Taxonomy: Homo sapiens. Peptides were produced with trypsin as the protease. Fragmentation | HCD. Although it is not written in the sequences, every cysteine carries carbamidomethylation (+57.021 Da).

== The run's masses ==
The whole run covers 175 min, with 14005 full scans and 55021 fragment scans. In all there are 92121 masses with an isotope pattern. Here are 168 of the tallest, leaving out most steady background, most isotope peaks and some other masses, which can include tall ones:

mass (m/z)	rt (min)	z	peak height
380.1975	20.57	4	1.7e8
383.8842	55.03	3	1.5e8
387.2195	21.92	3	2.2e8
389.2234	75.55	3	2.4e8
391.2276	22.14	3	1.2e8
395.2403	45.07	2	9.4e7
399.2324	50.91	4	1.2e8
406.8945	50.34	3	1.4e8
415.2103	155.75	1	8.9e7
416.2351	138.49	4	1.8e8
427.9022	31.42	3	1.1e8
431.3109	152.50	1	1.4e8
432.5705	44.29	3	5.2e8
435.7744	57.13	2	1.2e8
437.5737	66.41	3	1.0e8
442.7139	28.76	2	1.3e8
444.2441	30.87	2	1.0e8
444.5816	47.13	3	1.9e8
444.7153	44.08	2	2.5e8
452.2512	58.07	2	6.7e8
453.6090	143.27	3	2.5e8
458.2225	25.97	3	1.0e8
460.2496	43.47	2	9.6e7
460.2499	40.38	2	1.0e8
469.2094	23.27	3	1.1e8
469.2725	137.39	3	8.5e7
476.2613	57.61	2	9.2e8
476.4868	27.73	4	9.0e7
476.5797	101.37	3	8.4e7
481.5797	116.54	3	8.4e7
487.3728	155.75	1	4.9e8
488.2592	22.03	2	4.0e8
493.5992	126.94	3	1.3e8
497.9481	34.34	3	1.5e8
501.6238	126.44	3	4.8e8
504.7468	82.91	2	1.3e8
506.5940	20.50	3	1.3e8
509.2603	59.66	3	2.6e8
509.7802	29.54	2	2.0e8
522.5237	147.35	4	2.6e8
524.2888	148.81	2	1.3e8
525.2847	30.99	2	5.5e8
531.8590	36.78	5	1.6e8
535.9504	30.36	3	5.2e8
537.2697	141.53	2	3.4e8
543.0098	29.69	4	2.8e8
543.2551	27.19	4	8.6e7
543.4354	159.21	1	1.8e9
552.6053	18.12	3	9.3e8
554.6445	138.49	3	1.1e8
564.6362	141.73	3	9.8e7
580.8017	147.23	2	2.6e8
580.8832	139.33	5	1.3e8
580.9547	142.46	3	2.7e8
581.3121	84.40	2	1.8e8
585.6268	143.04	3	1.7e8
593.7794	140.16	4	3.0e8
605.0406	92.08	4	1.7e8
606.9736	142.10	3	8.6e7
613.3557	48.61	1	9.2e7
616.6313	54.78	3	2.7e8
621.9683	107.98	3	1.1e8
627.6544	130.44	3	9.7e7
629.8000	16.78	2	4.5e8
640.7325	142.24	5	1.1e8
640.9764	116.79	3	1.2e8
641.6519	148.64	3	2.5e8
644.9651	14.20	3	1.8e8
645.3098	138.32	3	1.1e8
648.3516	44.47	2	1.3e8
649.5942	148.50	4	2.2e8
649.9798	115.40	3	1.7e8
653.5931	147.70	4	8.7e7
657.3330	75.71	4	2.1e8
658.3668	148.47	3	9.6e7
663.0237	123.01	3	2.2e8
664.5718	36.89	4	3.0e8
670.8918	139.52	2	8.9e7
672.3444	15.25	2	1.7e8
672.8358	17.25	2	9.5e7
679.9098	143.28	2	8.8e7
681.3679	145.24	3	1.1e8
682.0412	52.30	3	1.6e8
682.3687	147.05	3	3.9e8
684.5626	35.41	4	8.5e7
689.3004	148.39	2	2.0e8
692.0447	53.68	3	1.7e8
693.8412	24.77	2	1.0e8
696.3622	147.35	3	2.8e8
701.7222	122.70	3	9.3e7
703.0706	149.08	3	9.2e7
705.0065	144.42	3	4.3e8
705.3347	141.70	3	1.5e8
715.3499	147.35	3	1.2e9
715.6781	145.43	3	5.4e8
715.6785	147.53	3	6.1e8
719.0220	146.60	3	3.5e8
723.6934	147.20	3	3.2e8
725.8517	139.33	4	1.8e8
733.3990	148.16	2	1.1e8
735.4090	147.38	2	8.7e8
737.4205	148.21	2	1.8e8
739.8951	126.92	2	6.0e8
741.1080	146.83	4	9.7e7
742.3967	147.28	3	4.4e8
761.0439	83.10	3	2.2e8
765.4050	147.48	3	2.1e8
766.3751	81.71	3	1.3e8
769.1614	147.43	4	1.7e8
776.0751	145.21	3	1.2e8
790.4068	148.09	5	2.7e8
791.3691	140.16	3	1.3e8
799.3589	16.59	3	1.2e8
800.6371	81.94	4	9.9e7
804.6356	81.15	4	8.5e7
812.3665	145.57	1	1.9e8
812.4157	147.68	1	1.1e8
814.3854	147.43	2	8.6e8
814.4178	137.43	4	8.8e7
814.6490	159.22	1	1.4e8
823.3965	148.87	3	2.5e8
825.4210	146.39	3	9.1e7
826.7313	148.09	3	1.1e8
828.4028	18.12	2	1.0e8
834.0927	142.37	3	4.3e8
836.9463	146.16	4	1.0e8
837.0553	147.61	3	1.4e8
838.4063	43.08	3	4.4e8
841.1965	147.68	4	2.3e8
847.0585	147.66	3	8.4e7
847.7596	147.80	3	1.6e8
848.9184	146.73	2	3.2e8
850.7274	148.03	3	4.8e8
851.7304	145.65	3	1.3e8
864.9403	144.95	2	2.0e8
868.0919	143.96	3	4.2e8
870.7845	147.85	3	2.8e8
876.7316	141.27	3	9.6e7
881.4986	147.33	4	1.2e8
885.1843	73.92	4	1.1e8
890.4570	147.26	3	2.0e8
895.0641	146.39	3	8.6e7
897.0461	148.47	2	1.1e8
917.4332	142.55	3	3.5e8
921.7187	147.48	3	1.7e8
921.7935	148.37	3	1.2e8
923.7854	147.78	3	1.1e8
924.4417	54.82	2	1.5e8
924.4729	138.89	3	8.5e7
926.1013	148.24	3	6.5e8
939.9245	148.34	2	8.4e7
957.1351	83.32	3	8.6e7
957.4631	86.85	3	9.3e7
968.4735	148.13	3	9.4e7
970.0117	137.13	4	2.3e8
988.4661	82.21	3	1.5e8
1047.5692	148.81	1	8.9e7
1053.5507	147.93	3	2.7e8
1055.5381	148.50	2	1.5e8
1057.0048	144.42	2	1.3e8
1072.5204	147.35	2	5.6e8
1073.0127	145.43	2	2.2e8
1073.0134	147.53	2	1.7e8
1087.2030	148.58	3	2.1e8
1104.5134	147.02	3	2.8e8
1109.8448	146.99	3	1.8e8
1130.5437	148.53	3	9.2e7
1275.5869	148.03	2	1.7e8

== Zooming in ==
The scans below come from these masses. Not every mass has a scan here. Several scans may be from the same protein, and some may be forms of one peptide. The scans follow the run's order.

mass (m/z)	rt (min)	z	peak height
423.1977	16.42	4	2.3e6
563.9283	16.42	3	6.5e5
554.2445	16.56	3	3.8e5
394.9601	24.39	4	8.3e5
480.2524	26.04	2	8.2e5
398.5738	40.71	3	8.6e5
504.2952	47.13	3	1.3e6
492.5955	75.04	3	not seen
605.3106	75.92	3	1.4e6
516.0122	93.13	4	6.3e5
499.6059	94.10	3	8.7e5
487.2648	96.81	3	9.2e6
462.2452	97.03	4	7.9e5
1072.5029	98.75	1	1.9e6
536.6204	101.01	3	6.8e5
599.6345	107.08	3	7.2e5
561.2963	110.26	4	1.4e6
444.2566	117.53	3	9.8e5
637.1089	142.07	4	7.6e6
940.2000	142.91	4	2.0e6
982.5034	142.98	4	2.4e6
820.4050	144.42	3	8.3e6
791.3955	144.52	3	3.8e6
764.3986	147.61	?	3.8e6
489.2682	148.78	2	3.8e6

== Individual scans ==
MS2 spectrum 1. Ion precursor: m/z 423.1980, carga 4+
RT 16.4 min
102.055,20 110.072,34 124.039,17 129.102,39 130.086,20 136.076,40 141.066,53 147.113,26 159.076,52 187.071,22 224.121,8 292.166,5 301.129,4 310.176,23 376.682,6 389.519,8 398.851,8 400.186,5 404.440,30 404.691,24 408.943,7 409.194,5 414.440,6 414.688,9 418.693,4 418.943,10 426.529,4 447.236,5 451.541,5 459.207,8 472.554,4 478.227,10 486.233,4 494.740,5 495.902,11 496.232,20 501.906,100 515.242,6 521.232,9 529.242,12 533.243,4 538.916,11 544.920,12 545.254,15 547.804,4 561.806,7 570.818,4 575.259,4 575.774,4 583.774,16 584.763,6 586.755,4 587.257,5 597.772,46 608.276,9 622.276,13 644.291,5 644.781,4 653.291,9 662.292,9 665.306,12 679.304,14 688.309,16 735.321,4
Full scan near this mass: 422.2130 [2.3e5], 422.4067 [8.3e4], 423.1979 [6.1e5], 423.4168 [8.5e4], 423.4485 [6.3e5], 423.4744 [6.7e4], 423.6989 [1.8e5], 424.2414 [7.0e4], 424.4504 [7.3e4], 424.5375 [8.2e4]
Proposed sequence: GEAQRCPRCGAHYK (firm, 99%)
Source protein: Cytochrome c oxidase subunit 5B, mitochondrial (COX5B, P10606)
Annotation: 102.06 imm(E), 110.07 imm(H), 129.10 y1-H2O, 130.09 y1-NH3, 136.08 imm(Y), 147.11 y1, 159.08 a2, 187.07 b2, 224.12 y3++, 292.17 y2-H2O, 301.13 int(HY), 310.18 y2, 376.68 y12++++, 408.94 y13++++, 409.19 y13++++ isotope, 418.69 prec-H2O++++, 418.94 prec-NH3++++, 447.24 y3, 478.23 b8++, 486.23 y8-NH3++, 494.74 y8++, 501.91 y12+++, 544.92 y13+++, 545.25 y13+++ isotope, 586.76 b10++, 587.26 b10++ isotope, 622.28 b11++, 644.29 y10-NH3++, 679.30 int(PRCGAH), 735.32 y6

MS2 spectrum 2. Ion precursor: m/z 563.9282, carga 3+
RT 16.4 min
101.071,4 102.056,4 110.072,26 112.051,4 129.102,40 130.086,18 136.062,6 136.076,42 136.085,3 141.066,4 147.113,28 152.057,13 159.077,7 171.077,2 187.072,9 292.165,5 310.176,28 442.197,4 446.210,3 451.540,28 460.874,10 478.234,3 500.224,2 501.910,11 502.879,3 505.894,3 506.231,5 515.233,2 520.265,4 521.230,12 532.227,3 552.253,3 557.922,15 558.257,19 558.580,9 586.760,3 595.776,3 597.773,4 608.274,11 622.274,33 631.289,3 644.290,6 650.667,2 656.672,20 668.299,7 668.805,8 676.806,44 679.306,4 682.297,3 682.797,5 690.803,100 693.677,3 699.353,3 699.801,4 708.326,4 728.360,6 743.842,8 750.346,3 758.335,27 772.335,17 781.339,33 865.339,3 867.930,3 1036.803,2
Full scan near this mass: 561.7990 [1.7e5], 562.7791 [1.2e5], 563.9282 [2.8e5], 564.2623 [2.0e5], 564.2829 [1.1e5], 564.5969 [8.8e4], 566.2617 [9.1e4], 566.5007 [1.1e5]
Same neutral mass as scan 1, at another charge and at about the same time. The peaks in common include that scan's b2, b8++, b10++, b11++, y1, y2 and y12+++.
Proposed sequence: GEAQRCPRCGAHYK (firm, 99%)
Source protein: Cytochrome c oxidase subunit 5B, mitochondrial (COX5B, P10606)
Annotation: 101.07 imm(Q), 102.06 imm(E), 110.07 imm(H), 129.10 y1-H2O, 130.09 y1-NH3, 136.08 imm(Y), 147.11 y1, 159.08 a2, 187.07 b2, 292.17 y2-H2O, 310.18 y2, 478.23 b8++, 501.91 y12+++, 557.92 prec-H2O+++, 558.26 prec-NH3+++, 586.76 b10++, 622.27 b11++, 644.29 y10-NH3++, 679.31 int(PRCGAH), 682.30 b12-NH3++, 690.80 b12++, 708.33 y11-NH3++, 743.84 y12-NH3++, 772.34 b13++, 781.34 b7-H2O

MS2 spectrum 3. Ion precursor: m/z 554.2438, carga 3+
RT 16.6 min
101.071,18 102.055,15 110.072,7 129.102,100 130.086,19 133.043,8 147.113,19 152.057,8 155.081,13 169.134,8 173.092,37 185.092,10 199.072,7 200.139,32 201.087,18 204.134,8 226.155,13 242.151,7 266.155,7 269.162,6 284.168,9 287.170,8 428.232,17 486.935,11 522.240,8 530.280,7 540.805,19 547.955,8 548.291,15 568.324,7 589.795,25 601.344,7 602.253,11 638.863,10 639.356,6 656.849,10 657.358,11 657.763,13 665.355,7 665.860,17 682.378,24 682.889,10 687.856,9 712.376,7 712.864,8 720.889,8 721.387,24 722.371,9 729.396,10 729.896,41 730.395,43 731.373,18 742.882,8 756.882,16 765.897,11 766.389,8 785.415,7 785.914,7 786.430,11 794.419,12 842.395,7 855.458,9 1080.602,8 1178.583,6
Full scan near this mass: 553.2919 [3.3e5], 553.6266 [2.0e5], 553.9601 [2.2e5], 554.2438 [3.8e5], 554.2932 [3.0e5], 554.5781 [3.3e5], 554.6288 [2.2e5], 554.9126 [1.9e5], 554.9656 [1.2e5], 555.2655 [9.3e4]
Proposed sequence: ESLQCSNCNANVHK (good, 90%)
Source protein: Rho guanine nucleotide exchange factor 28 (ARHGEF28, Q8N1W1)
Annotation: 101.07 imm(Q), 102.06 a1, 110.07 imm(H), 129.10 y1-H2O, 130.09 y1-NH3, 133.04 imm(C(cam)), 147.11 y1, 199.07 b2-H2O, 284.17 y2, 522.24 y9++, 568.32 y5, 602.25 y10++, 657.76 y11-NH3++, 842.40 y7

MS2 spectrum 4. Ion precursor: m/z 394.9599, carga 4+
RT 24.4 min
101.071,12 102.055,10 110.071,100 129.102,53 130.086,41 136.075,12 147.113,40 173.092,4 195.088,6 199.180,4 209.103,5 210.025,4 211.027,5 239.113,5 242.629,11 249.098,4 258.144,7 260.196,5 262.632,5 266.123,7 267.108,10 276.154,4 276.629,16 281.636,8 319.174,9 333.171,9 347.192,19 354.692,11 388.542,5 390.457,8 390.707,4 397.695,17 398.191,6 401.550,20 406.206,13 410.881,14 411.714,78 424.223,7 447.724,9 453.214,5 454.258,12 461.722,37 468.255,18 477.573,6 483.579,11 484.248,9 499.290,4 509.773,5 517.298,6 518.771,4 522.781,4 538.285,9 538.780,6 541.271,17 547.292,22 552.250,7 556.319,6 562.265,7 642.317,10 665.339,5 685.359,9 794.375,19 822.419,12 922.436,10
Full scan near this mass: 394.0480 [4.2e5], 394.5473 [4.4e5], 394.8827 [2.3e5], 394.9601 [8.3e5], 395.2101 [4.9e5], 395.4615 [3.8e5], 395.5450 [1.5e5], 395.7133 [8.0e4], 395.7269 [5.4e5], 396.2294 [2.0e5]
Proposed sequence: HELRTANLTGHAEK (firm, 99%)
Source protein: Ribosomal protein S6 kinase alpha-5 (RPS6KA5, O75582)
Annotation: 102.06 imm(E), 110.07 imm(H), 129.10 y1-H2O, 130.09 y1-NH3, 147.11 y1, 173.09 int(TA), 195.09 int(GH), 209.10 int(HA), 239.11 a2, 242.63 y4++, 249.10 b2-H2O, 258.14 y2-H2O, 266.12 int(GHA), 267.11 b2, 276.15 y2, 319.17 b5++, 347.19 y3, 354.69 b6++, 390.46 prec-H2O++++, 390.71 prec-H2O++++ isotope, 410.88 b11+++, 411.71 b7++, 468.26 b8++, 477.57 b13+++, 484.25 y4, 509.77 b9-H2O++, 538.29 b10-H2O++, 538.78 b10-NH3++, 541.27 y5, 547.29 b10++, 642.32 y6, 822.42 b7

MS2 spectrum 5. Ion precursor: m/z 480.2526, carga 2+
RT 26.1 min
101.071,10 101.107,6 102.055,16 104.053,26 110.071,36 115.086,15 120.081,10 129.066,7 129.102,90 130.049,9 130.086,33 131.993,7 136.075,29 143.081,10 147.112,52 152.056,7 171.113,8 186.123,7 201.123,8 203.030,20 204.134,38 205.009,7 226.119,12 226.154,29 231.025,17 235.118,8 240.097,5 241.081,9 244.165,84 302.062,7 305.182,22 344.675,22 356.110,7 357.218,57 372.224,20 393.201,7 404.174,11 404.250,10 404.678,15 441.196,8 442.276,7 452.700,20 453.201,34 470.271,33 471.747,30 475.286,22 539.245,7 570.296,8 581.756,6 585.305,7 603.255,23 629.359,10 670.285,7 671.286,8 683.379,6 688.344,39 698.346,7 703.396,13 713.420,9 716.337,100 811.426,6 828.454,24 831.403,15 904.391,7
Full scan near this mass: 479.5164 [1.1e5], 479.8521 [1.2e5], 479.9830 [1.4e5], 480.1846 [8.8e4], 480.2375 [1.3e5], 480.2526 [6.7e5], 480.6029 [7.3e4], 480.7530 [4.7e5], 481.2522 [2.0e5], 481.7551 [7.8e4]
Proposed sequence: MDERALPK (firm, 99%)
Source protein: Heterogeneous nuclear ribonucleoprotein M (HNRNPM, P52272)
Annotation: 101.11 imm(K), 102.06 imm(E), 104.05 imm(M), 129.10 y1-H2O, 130.09 y1-NH3, 147.11 y1, 226.15 y2-H2O, 244.17 y2, 357.22 y6++, 470.27 int(ERAL), 603.26 b5, 688.34 a6, 716.34 b6, 811.43 y7-NH3, 828.45 y7

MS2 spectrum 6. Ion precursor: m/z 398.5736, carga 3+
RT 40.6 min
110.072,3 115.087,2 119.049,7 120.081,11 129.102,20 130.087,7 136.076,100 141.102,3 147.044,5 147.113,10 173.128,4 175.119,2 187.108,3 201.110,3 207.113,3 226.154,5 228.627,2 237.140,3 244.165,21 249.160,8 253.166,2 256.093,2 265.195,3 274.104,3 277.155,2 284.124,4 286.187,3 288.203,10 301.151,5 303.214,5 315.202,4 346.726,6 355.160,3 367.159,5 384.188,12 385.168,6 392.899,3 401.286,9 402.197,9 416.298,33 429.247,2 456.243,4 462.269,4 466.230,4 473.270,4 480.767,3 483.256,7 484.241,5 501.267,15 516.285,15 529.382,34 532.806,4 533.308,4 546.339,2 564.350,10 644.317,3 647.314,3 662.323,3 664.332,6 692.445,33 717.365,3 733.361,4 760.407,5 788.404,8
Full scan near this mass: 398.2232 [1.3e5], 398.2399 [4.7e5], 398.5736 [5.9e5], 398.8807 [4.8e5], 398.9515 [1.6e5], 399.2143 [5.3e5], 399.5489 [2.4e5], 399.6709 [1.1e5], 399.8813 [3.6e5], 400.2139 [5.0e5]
Proposed sequence: KGDTVYILRK via the M+1 peak (good, 90%)
Annotation: 129.10 y1-H2O, 130.09 y1-NH3, 136.08 imm(Y), 147.11 y1, 249.16 int(YI-CO), 256.09 int(GDT-H2O), 265.20 y4++, 274.10 int(GDT), 277.16 int(YI), 284.12 b3-NH3, 286.19 y2-NH3, 301.15 b3, 303.21 y2, 346.73 y5++, 384.19 b4-H2O, 385.17 b4-NH3, 402.20 b4, 416.30 y3, 473.27 a5, 483.26 b5-H2O, 484.24 b5-NH3, 501.27 b5, 529.38 y4, 532.81 y9++, 546.34 int(YILR), 664.33 b6, 692.45 y5
Likely also present: YARPSSAFAPK, 3+, precursor 398.88. Ions: 244.17 y2, 315.20 y3, 462.27 y4, 533.31 y5, 662.32 b6, 733.36 b7

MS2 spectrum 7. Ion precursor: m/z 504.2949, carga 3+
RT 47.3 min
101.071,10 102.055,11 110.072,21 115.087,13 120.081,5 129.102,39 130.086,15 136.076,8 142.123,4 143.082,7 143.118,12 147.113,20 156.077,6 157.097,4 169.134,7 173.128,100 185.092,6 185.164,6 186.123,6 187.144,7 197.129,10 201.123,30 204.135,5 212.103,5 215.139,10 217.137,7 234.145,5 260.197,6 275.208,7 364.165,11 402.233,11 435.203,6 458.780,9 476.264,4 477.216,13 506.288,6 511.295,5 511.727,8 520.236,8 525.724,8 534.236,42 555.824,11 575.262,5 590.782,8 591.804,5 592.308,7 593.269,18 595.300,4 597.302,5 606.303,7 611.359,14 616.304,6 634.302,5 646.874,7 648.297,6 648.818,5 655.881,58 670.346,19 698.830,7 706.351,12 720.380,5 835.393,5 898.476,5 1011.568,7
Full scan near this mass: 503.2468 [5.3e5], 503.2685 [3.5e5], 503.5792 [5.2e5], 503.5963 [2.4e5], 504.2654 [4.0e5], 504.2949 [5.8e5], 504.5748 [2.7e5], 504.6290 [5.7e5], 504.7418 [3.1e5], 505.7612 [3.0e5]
Proposed sequence: TVSLVLQRHTTGKA (good, 90%)
Source protein: Acyl-CoA-binding domain-containing protein 6 (ACBD6, Q9BR61)
Annotation: 101.07 imm(Q), 110.07 imm(H), 173.13 a2, 201.12 b2, 506.29 y9++, 555.82 y10++, 597.30 y6-NH3, 646.87 y12-H2O++, 655.88 y12++, 898.48 y8, 1011.57 y9
Likely also present: TGVHHYSGNNIELGTACGK, 4+, precursor 504.49. Ions: 147.11 y1, 204.14 y2, 364.17 y3, 435.20 y4, 593.27 y6, 706.35 y7, 835.39 y8

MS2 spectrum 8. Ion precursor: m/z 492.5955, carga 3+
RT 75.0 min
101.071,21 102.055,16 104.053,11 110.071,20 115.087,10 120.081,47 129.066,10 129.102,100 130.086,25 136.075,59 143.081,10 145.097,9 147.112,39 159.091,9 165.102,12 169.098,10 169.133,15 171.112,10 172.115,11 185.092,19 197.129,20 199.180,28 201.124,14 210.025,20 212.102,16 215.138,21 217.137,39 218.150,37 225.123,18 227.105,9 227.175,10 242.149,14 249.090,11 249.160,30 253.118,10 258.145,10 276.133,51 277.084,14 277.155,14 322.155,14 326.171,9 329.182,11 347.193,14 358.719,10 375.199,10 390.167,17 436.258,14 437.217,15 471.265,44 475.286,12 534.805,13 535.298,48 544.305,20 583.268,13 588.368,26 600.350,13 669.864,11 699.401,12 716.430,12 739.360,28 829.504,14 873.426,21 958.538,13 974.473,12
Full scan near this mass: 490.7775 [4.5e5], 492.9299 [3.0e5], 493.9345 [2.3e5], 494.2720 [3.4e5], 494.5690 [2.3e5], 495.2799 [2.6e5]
Proposed sequence: M[Oxidation]ELQEIQLKEAK (tentative, 50%) / M[Oxidation]EIQEIQLKEAK (tentative, 50%)
Source protein: Tropomyosin alpha-3 chain (TPM3, P06753) (or a close relative)
Annotation under the best match: 101.07 imm(Q), 102.06 imm(E), 104.05 imm(M), 129.10 y1-H2O, 130.09 y1-NH3, 147.11 y1, 201.12 y2-NH3, 218.15 y2, 249.09 a2, 277.08 b2, 326.17 b3-CH4SO, 329.18 y3-H2O, 347.19 y3, 358.72 y6++, 390.17 b3, 471.27 y8-NH3++, 475.29 y4, 534.81 y9-H2O++, 535.30 y9-NH3++, 583.27 b5-CH4SO, 588.37 y5, 600.35 y10++, 699.40 y6-NH3, 716.43 y6, 829.50 y7, 958.54 y8

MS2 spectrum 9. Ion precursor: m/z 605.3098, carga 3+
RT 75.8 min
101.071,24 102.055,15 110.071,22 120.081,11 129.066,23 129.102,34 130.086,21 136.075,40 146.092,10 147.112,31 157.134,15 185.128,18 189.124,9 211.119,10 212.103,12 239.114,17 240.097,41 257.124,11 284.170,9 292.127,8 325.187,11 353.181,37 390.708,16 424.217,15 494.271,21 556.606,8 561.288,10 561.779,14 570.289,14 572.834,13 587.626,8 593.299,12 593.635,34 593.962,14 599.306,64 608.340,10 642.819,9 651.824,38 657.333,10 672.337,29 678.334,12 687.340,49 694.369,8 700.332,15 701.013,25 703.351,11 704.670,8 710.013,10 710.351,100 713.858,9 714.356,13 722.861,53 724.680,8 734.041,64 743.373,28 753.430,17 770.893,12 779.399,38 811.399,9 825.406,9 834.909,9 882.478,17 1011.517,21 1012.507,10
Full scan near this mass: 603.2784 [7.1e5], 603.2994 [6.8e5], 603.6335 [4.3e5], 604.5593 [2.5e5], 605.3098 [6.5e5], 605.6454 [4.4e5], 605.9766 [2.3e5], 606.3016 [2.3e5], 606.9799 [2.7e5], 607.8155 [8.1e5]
Proposed sequence: QQLAAYQEEAERLHK (firm, 99%)
Source protein: Homer protein homolog 1 (HOMER1, Q86YM7)
Annotation: 101.07 a1, 102.06 imm(E), 110.07 imm(H), 129.10 y1-H2O, 130.09 y1-NH3, 136.08 imm(Y), 147.11 y1, 157.13 int(LA-CO), 185.13 int(LA), 239.11 b2-H2O, 240.10 b2-NH3, 257.12 b2, 284.17 y2, 292.13 int(YQ), 353.18 b3-NH3, 424.22 b4-NH3, 494.27 b5-H2O, 561.29 y9-H2O++, 561.78 y9-NH3++, 570.29 y9++, 599.31 prec-H2O+++, 642.82 y10-H2O++, 651.82 y10++, 657.33 b6-H2O, 678.33 y11-H2O++, 687.34 y11++, 700.33 b12-H2O++, 713.86 y12-H2O++, 714.36 y12-NH3++, 722.86 y12++, 753.43 y6, 770.89 y13-NH3++, 779.40 y13++, 825.41 b14-H2O++, 834.91 y14-NH3++, 882.48 y7, 1011.52 y8

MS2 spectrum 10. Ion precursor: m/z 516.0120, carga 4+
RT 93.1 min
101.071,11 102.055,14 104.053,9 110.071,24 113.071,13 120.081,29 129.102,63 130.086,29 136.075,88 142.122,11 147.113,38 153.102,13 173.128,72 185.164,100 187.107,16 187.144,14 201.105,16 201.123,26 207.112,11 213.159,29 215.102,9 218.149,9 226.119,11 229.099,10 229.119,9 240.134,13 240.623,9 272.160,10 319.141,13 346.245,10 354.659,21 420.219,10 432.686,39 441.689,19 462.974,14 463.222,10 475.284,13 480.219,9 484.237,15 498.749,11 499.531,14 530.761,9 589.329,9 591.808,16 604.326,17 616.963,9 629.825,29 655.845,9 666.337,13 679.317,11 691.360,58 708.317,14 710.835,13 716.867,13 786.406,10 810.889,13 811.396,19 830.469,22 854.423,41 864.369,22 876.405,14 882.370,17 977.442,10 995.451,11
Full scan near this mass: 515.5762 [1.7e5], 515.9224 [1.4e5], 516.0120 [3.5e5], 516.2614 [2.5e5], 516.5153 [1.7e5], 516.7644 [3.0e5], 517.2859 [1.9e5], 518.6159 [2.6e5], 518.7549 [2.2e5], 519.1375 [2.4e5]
Proposed sequence: LVPMAAHEASSLYSEEKAK (firm, 99%)
Source protein: Tyrosine-protein phosphatase non-receptor type 23 (PTPN23, Q9H3S7)
Annotation: 102.06 imm(E), 104.05 imm(M), 110.07 imm(H), 129.10 y1-H2O, 130.09 y1-NH3, 136.08 imm(Y), 147.11 y1, 185.16 a2, 201.11 int(PM-CO), 201.12 y2-NH3, 213.16 b2, 218.15 y2, 229.10 int(PM), 346.25 y3, 462.97 y17++++, 463.22 y17++++ isotope, 475.28 y4, 604.33 y5, 616.96 y17+++, 691.36 y6, 810.89 y15++, 811.40 y15++ isotope, 854.42 y7, 876.41 y16++

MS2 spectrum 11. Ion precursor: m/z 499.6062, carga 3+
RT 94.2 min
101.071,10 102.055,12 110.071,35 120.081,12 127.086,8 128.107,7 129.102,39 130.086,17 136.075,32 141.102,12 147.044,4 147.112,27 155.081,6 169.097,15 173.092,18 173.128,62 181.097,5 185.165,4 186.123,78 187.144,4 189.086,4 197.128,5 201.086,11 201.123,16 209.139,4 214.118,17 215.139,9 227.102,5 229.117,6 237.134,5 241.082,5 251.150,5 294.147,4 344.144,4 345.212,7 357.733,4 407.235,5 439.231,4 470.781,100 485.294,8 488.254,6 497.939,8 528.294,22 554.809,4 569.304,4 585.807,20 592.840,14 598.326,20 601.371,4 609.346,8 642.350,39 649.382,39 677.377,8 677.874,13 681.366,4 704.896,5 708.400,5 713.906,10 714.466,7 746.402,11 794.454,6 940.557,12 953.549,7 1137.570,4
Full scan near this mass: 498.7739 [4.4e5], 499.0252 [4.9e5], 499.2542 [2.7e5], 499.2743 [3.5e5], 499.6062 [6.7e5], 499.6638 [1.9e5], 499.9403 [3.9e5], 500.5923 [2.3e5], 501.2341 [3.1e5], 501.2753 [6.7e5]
Proposed sequence: NVLDDPELRQGIK (firm, 99%)
Source protein: Glutaredoxin-related protein 5, mitochondrial (GLRX5, Q86SX6)
Annotation: 101.07 imm(Q), 102.06 imm(E), 129.10 y1-H2O, 130.09 y1-NH3, 147.11 y1, 186.12 a2, 214.12 b2, 344.14 int(LDD), 357.73 y6++, 470.78 y8++, 528.29 y9++, 585.81 y10++, 601.37 y5, 642.35 y11++, 681.37 int(PELRQG), 714.47 y6, 940.56 y8

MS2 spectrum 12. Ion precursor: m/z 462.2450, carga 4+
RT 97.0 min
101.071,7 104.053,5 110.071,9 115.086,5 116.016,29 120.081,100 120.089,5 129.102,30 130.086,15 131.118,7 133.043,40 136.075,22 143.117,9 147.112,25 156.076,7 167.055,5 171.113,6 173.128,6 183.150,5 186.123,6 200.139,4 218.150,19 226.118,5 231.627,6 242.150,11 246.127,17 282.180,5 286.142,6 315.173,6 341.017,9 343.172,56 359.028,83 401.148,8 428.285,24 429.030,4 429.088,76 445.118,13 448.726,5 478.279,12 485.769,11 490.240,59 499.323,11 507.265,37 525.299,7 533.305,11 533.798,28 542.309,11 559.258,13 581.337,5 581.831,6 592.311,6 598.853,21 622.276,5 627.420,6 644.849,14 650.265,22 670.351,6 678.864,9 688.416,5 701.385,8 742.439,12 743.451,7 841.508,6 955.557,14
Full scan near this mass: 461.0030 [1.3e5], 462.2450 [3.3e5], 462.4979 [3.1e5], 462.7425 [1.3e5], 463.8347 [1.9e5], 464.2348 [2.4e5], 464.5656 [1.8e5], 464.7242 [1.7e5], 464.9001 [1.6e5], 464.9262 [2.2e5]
Proposed sequence: REGFCLQNVDKAPLAK (firm, 99%)
Source protein: Ribosomal protein S6 kinase alpha-5 (RPS6KA5, O75582)
Annotation: 101.07 imm(Q), 120.08 imm(F), 129.10 y1-H2O, 130.09 y1-NH3, 133.04 imm(C(cam)), 147.11 y1, 200.14 y2-H2O, 218.15 y2, 242.15 int(LQ), 282.18 int(APL), 315.17 a3, 343.17 b3, 428.29 y4, 478.28 y9++, 490.24 b4, 499.32 y5, 533.31 y10-H2O++, 533.80 y10-NH3++, 542.31 y10++, 598.85 y11++, 622.28 a5, 627.42 y6, 650.27 b5, 670.35 y12-NH3++, 678.86 y12++, 742.44 y7, 841.51 y8, 955.56 y9

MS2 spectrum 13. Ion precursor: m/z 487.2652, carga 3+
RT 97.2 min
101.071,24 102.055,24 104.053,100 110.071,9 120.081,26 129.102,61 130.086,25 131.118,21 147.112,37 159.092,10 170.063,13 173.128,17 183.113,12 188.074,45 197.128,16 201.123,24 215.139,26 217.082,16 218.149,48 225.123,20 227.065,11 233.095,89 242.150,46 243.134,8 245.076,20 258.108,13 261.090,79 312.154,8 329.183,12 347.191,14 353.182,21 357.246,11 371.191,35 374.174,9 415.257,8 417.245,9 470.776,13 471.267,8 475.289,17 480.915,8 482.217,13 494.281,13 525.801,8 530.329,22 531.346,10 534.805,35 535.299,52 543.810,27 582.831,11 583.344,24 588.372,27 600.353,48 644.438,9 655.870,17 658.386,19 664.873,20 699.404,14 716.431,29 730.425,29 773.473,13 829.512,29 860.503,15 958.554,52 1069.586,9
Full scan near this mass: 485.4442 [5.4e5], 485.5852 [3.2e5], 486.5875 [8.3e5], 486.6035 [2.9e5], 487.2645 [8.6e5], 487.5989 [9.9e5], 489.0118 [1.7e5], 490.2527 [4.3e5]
Proposed sequence: MELQEIQLKEAK (tentative, 50%) / MEIQEIQLKEAK (tentative, 50%)
Source protein: Tropomyosin alpha-3 chain (TPM3, P06753) (or a close relative)
Annotation under the best match: 101.07 imm(Q), 102.06 imm(E), 104.05 imm(M), 129.10 y1-H2O, 130.09 y1-NH3, 147.11 y1, 201.12 y2-NH3, 215.14 int(EL-CO), 218.15 y2, 225.12 int(EL-H2O), 233.10 a2, 242.15 int(LQ), 243.13 int(EL), 258.11 int(QE), 261.09 b2, 329.18 y3-H2O, 347.19 y3, 353.18 int(ELQ-H2O), 371.19 int(ELQ), 374.17 b3, 415.26 y7++, 470.78 y8-H2O++, 471.27 y8-NH3++, 475.29 y4, 534.81 y9-H2O++, 535.30 y9-NH3++, 543.81 y9++, 588.37 y5, 600.35 y10++, 655.87 y11-H2O++, 664.87 y11++, 699.40 y6-NH3, 716.43 y6, 829.51 y7, 958.55 y8, 1069.59 y9-NH3

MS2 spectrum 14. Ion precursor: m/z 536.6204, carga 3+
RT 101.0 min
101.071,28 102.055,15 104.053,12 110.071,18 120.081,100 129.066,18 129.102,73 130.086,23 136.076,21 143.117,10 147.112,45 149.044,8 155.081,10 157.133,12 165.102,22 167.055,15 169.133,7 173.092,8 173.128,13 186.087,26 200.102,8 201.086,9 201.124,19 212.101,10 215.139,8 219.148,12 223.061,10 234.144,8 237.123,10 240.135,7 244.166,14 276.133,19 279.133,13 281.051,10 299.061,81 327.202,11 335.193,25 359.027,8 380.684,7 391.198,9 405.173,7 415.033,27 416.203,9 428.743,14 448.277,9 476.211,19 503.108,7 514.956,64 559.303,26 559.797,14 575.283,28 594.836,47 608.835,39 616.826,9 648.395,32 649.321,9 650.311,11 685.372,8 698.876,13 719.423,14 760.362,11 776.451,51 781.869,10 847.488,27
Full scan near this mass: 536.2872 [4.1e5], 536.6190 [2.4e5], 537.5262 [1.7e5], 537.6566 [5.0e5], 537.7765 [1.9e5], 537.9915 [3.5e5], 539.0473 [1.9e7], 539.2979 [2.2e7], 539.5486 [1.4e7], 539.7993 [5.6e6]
Proposed sequence: FQEAVGQAGAISITSK via the M+1 peak (firm, 99%)
Source protein: Tyrosine-protein phosphatase non-receptor type 23 (PTPN23, Q9H3S7)
Annotation: 101.07 imm(Q), 102.06 imm(E), 120.08 imm(F), 129.10 y1-H2O, 130.09 y1-NH3, 147.11 y1, 200.10 int(AGA), 234.14 y2, 276.13 b2, 335.19 y3, 405.17 b3, 448.28 y4, 476.21 b4, 575.28 b5, 648.40 y6, 719.42 y7, 760.36 b7, 776.45 y8, 847.49 y9

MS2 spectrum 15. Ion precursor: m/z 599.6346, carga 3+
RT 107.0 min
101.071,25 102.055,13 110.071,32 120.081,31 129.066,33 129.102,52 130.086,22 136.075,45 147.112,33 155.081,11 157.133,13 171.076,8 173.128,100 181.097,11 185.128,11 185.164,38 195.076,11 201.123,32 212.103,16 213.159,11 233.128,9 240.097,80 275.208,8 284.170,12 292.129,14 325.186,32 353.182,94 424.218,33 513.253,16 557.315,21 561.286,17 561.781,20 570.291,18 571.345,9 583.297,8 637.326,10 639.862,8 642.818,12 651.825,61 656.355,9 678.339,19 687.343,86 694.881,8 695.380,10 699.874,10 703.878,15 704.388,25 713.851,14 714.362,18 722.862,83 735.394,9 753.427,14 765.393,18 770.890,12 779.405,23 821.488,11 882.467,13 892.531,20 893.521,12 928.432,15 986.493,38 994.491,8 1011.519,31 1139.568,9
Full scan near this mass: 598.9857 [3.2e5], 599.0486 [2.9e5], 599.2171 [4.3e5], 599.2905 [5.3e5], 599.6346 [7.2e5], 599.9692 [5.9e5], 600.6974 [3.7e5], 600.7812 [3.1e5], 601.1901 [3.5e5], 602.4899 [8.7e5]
Compared with scan 9, the neutral mass is about 17.03 Da lighter. Recurring here: scan 9's y6, y7, y8, y9++, y10++, y11++, y12++ and y13++. Shifted by that mass: scan 9's b2 to 240.10.
Proposed sequence: [Gln->pyro-Glu]-QQLAAYQEEAERLHK (firm, 99%)
Source protein: Homer protein homolog 1 (HOMER1, Q86YM7)
Annotation: 101.07 imm(Q), 102.06 imm(E), 110.07 imm(H), 129.10 y1-H2O, 130.09 y1-NH3, 136.08 imm(Y), 147.11 y1, 157.13 int(LA-CO), 185.13 int(LA), 212.10 a2, 240.10 b2, 284.17 y2, 292.13 int(YQ), 325.19 a3, 353.18 b3, 424.22 b4, 561.29 y9-H2O++, 561.78 y9-NH3++, 570.29 y9++, 642.82 y10-H2O++, 651.83 y10++, 678.34 y11-H2O++, 687.34 y11++, 713.85 y12-H2O++, 722.86 y12++, 753.43 y6, 770.89 y13-NH3++, 779.41 y13++, 882.47 y7, 994.49 y8-NH3, 1011.52 y8, 1139.57 y9

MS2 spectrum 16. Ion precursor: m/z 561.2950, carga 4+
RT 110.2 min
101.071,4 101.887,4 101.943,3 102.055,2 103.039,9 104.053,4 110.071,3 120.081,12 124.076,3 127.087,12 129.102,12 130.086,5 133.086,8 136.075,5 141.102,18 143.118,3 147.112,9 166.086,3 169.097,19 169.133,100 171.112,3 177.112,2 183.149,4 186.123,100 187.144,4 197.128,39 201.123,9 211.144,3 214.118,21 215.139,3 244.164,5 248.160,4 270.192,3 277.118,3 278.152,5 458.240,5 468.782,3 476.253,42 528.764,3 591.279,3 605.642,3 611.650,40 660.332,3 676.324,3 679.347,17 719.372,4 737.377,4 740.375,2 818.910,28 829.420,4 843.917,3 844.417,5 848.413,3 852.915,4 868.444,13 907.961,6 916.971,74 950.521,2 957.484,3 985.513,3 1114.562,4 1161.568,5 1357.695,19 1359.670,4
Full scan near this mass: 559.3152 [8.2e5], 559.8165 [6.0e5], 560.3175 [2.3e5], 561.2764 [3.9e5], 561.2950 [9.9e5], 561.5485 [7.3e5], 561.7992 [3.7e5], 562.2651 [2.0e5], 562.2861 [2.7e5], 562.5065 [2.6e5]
Proposed sequence: NVPVPVYCRPLVEKDPTMK (firm, 99%)
Source protein: C-Jun-amino-terminal kinase-interacting protein 3 (MAPK8IP3, Q9UPT6)
Annotation: 102.06 imm(E), 104.05 imm(M), 129.10 y1-H2O, 130.09 y1-NH3, 136.08 imm(Y), 147.11 y1, 169.13 int(VP-CO), 183.15 int(PL-CO), 186.12 a2, 197.13 int(VP), 211.14 int(PL), 214.12 b2, 278.15 y2, 458.24 y4-H2O, 476.25 y4, 591.28 y5, 611.65 y15+++, 676.32 int(PVYCR), 719.37 y6, 737.38 y12++, 818.91 y13++, 848.41 y7, 868.44 y14++, 907.96 y15-H2O++, 916.97 y15++

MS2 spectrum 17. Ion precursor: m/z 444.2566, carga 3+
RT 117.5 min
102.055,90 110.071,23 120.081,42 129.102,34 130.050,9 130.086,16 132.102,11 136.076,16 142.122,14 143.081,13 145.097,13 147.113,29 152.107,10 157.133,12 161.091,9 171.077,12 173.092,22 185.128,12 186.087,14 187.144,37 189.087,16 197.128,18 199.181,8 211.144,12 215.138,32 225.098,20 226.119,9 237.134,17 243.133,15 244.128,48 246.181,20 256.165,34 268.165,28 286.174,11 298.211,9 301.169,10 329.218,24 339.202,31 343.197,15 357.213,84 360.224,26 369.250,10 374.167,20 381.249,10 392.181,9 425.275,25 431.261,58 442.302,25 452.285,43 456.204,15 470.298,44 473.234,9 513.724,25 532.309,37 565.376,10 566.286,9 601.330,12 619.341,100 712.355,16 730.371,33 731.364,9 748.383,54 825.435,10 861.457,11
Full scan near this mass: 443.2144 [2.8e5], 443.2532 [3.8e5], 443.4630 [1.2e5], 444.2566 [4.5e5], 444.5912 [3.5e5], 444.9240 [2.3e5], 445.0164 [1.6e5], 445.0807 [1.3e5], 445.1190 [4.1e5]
Proposed sequence: LTAALLESTANVK (firm, 99%)
Source protein: Homer protein homolog 1 (HOMER1, Q86YM7)
Annotation: 102.06 imm(E), 129.10 y1-H2O, 130.09 y1-NH3, 143.08 int(AA), 145.10 int(TA-CO), 147.11 y1, 157.13 int(AL-CO), 161.09 int(ST-CO), 171.08 int(ST-H2O), 173.09 int(TA), 185.13 int(AL), 186.09 int(AN), 187.14 a2, 189.09 int(ST), 197.13 b2-H2O, 215.14 b2, 226.12 int(TAA-H2O), 243.13 int(LE), 244.13 int(TAA), 246.18 y2, 256.17 int(AAL), 268.17 b3-H2O, 286.17 b3, 298.21 int(ALL), 301.17 y6-H2O++, 329.22 a4, 339.20 b4-H2O, 343.20 y3-NH3, 357.21 b4, 360.22 y3, 369.25 int(AALL), 374.17 int(STAN), 431.26 y4, 442.30 a5, 452.29 b5-H2O, 470.30 b5, 532.31 y5, 601.33 y6-H2O, 619.34 y6, 730.37 y7-H2O, 748.38 y7

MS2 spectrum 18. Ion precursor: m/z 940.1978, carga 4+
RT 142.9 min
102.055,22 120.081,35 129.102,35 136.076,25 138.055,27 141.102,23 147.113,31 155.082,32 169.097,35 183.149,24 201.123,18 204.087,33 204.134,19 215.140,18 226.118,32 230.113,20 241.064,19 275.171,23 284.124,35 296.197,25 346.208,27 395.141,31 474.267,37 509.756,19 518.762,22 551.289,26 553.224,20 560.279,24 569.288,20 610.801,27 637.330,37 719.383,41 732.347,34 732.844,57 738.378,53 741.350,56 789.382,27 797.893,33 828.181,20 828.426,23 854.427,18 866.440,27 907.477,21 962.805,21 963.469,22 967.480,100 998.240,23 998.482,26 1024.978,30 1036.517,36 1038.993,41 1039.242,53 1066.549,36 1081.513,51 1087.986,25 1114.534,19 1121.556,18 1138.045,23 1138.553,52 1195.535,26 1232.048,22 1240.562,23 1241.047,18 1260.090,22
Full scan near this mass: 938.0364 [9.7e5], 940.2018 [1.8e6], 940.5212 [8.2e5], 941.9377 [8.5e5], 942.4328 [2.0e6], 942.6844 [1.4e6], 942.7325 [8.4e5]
Proposed sequence: no peptide assigned

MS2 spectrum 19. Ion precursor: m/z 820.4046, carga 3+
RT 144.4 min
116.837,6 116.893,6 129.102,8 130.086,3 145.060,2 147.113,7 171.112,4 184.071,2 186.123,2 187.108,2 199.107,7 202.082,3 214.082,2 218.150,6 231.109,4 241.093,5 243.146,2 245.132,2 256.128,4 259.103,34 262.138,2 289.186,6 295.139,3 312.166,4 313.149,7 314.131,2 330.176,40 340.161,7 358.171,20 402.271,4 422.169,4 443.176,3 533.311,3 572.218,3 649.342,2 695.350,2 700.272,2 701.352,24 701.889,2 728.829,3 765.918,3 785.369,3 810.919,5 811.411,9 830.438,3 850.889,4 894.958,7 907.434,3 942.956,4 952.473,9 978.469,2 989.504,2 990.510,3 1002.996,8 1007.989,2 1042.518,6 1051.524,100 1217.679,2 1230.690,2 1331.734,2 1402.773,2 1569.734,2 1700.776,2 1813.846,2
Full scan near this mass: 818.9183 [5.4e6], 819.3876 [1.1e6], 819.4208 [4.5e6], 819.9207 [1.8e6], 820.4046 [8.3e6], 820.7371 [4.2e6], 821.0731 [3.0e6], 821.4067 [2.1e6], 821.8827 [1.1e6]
Proposed sequence: SGGGVPTDEEQATGLEREIMLAAK (firm, 99%)
Source protein: Cytochrome c oxidase subunit 5B, mitochondrial (COX5B, P10606)
Annotation: 129.10 y1-H2O, 130.09 y1-NH3, 145.06 b2, 147.11 y1, 171.11 int(GL), 184.07 b3-H2O, 199.11 int(PT), 202.08 b3, 218.15 y2, 231.11 a4, 241.09 b4-H2O, 245.13 int(IM), 259.10 b4, 289.19 y3, 330.18 a5, 340.16 b5-H2O, 358.17 b5, 402.27 y4, 443.18 int(PTDE), 533.31 y5, 572.22 int(PTDEE), 701.89 y13++, 765.92 y14++, 830.44 y15++, 894.96 y16++, 952.47 y17++, 1003.00 y18++, 1042.52 y19-H2O++, 1051.52 y19++, 1230.69 y11, 1331.73 y12, 1402.77 y13

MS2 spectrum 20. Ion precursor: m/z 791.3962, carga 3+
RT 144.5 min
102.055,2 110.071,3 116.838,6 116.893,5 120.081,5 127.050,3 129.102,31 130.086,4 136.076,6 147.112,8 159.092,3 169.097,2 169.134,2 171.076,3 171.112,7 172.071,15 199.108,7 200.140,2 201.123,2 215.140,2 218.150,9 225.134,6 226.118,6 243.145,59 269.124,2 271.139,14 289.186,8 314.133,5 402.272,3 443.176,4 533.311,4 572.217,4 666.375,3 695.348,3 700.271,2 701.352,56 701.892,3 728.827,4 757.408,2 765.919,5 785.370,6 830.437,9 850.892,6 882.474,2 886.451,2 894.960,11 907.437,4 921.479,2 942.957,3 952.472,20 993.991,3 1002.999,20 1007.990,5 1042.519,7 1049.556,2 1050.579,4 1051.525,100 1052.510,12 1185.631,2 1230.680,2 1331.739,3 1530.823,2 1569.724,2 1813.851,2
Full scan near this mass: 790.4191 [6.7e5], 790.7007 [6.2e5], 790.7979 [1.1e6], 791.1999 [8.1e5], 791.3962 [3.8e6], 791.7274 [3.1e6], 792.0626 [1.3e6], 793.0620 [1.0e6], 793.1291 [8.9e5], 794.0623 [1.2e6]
Against scan 19, the neutral mass is about 87.03 Da lighter. Recurring here: scan 19's y12, y13++, y14++, y15++, y16++, y17++, y18++ and y19++. Moved by the same mass: scan 19's b5 to 271.14 (b4 here).
Proposed sequence: GGGVPTDEEQATGLEREIMLAAK (firm, 99%)
Source protein: Cytochrome c oxidase subunit 5B, mitochondrial (COX5B, P10606)
Annotation: 102.06 imm(E), 129.10 y1-H2O, 130.09 y1-NH3, 147.11 y1, 171.11 int(GL), 172.07 b3, 199.11 int(PT), 200.14 y2-H2O, 201.12 y2-NH3, 218.15 y2, 243.15 a4, 271.14 b4, 289.19 y3, 314.13 int(PTD), 402.27 y4, 443.18 int(PTDE), 533.31 y5, 572.22 int(PTDEE), 666.38 y12++, 701.89 y13++, 757.41 y14-NH3++, 765.92 y14++, 830.44 y15++, 886.45 y16-NH3++, 894.96 y16++, 952.47 y17++, 993.99 y18-H2O++, 1003.00 y18++, 1051.53 y19++, 1230.68 y11, 1331.74 y12, 1530.82 y14

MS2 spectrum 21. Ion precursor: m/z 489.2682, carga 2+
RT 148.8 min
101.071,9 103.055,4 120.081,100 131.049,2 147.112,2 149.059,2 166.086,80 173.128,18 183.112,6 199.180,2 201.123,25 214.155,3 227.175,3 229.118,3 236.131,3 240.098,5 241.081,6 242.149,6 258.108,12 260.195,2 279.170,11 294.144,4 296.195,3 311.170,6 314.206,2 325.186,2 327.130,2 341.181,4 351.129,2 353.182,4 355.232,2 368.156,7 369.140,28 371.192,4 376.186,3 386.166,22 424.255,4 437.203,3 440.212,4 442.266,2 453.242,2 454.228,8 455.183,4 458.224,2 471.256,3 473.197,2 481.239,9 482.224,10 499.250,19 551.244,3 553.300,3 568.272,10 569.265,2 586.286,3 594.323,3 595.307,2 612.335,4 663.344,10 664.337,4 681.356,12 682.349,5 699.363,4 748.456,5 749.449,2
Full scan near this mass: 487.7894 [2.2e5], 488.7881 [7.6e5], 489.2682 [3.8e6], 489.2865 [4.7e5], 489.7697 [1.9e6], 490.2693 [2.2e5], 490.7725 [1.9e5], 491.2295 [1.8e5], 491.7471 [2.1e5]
Proposed sequence: VTLQEM[Oxidation]LK (good, 90%)
Source protein: Conserved oligomeric Golgi complex subunit 1 (COG1, Q8WTW3)
Annotation: 101.07 imm(Q), 147.11 y1, 173.13 a2, 183.11 b2-H2O, 201.12 b2, 260.20 y2, 296.20 b3-H2O, 314.21 b3, 424.26 b4-H2O, 442.27 b4, 553.30 b5-H2O, 664.34 y5

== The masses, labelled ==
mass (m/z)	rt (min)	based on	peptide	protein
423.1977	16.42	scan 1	GEAQRCPRCGAHYK	COX5B
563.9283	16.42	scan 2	GEAQRCPRCGAHYK	COX5B
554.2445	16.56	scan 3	ESLQCSNCNANVHK	ARHGEF28
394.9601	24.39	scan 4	HELRTANLTGHAEK	RPS6KA5
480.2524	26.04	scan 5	MDERALPK	HNRNPM
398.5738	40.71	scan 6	KGDTVYILRK via the M+1 peak	-
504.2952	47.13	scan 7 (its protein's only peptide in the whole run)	TVSLVLQRHTTGKA	ACBD6 (rests on one peptide)
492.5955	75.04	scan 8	M[Oxidation]ELQEIQLKEAK (I or L uncertain)	TPM3 (or a close relative)
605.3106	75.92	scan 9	QQLAAYQEEAERLHK	HOMER1
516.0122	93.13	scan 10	LVPMAAHEASSLYSEEKAK	PTPN23
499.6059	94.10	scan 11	NVLDDPELRQGIK	GLRX5
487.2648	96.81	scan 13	MELQEIQLKEAK (I or L uncertain)	TPM3 (or a close relative)
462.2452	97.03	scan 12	REGFCLQNVDKAPLAK	RPS6KA5
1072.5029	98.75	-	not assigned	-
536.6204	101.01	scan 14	FQEAVGQAGAISITSK via the M+1 peak	PTPN23
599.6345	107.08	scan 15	[Gln->pyro-Glu]-QQLAAYQEEAERLHK	HOMER1
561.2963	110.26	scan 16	NVPVPVYCRPLVEKDPTMK	MAPK8IP3
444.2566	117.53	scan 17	LTAALLESTANVK	HOMER1
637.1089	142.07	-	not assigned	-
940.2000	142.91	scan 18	not assigned	-
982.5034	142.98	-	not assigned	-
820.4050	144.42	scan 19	SGGGVPTDEEQATGLEREIMLAAK	COX5B
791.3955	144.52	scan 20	GGGVPTDEEQATGLEREIMLAAK	COX5B
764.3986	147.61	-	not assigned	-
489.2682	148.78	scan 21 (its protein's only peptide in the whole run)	VTLQEM[Oxidation]LK	COG1 (rests on one peptide)

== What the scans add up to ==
- Scans 1, 2, 19 and 20: 3 peptides of Cytochrome c oxidase subunit 5B, mitochondrial (COX5B, P10606). These scans cover residues 33-56 and 108-121 of its 129 residues.
- Scans 4 and 12: 2 peptides of Ribosomal protein S6 kinase alpha-5 (RPS6KA5, O75582). These scans cover residues 30-43 and 727-742 of its 802 residues.
- Scans 9, 15 and 17: 2 peptides of Homer protein homolog 1 (HOMER1, Q86YM7). These scans cover residues 197-209 and 213-227 of its 354 residues.
- Scans 10 and 14: 2 peptides of Tyrosine-protein phosphatase non-receptor type 23 (PTPN23, Q9H3S7). These scans cover residues 360-378 and 473-488 of its 1636 residues.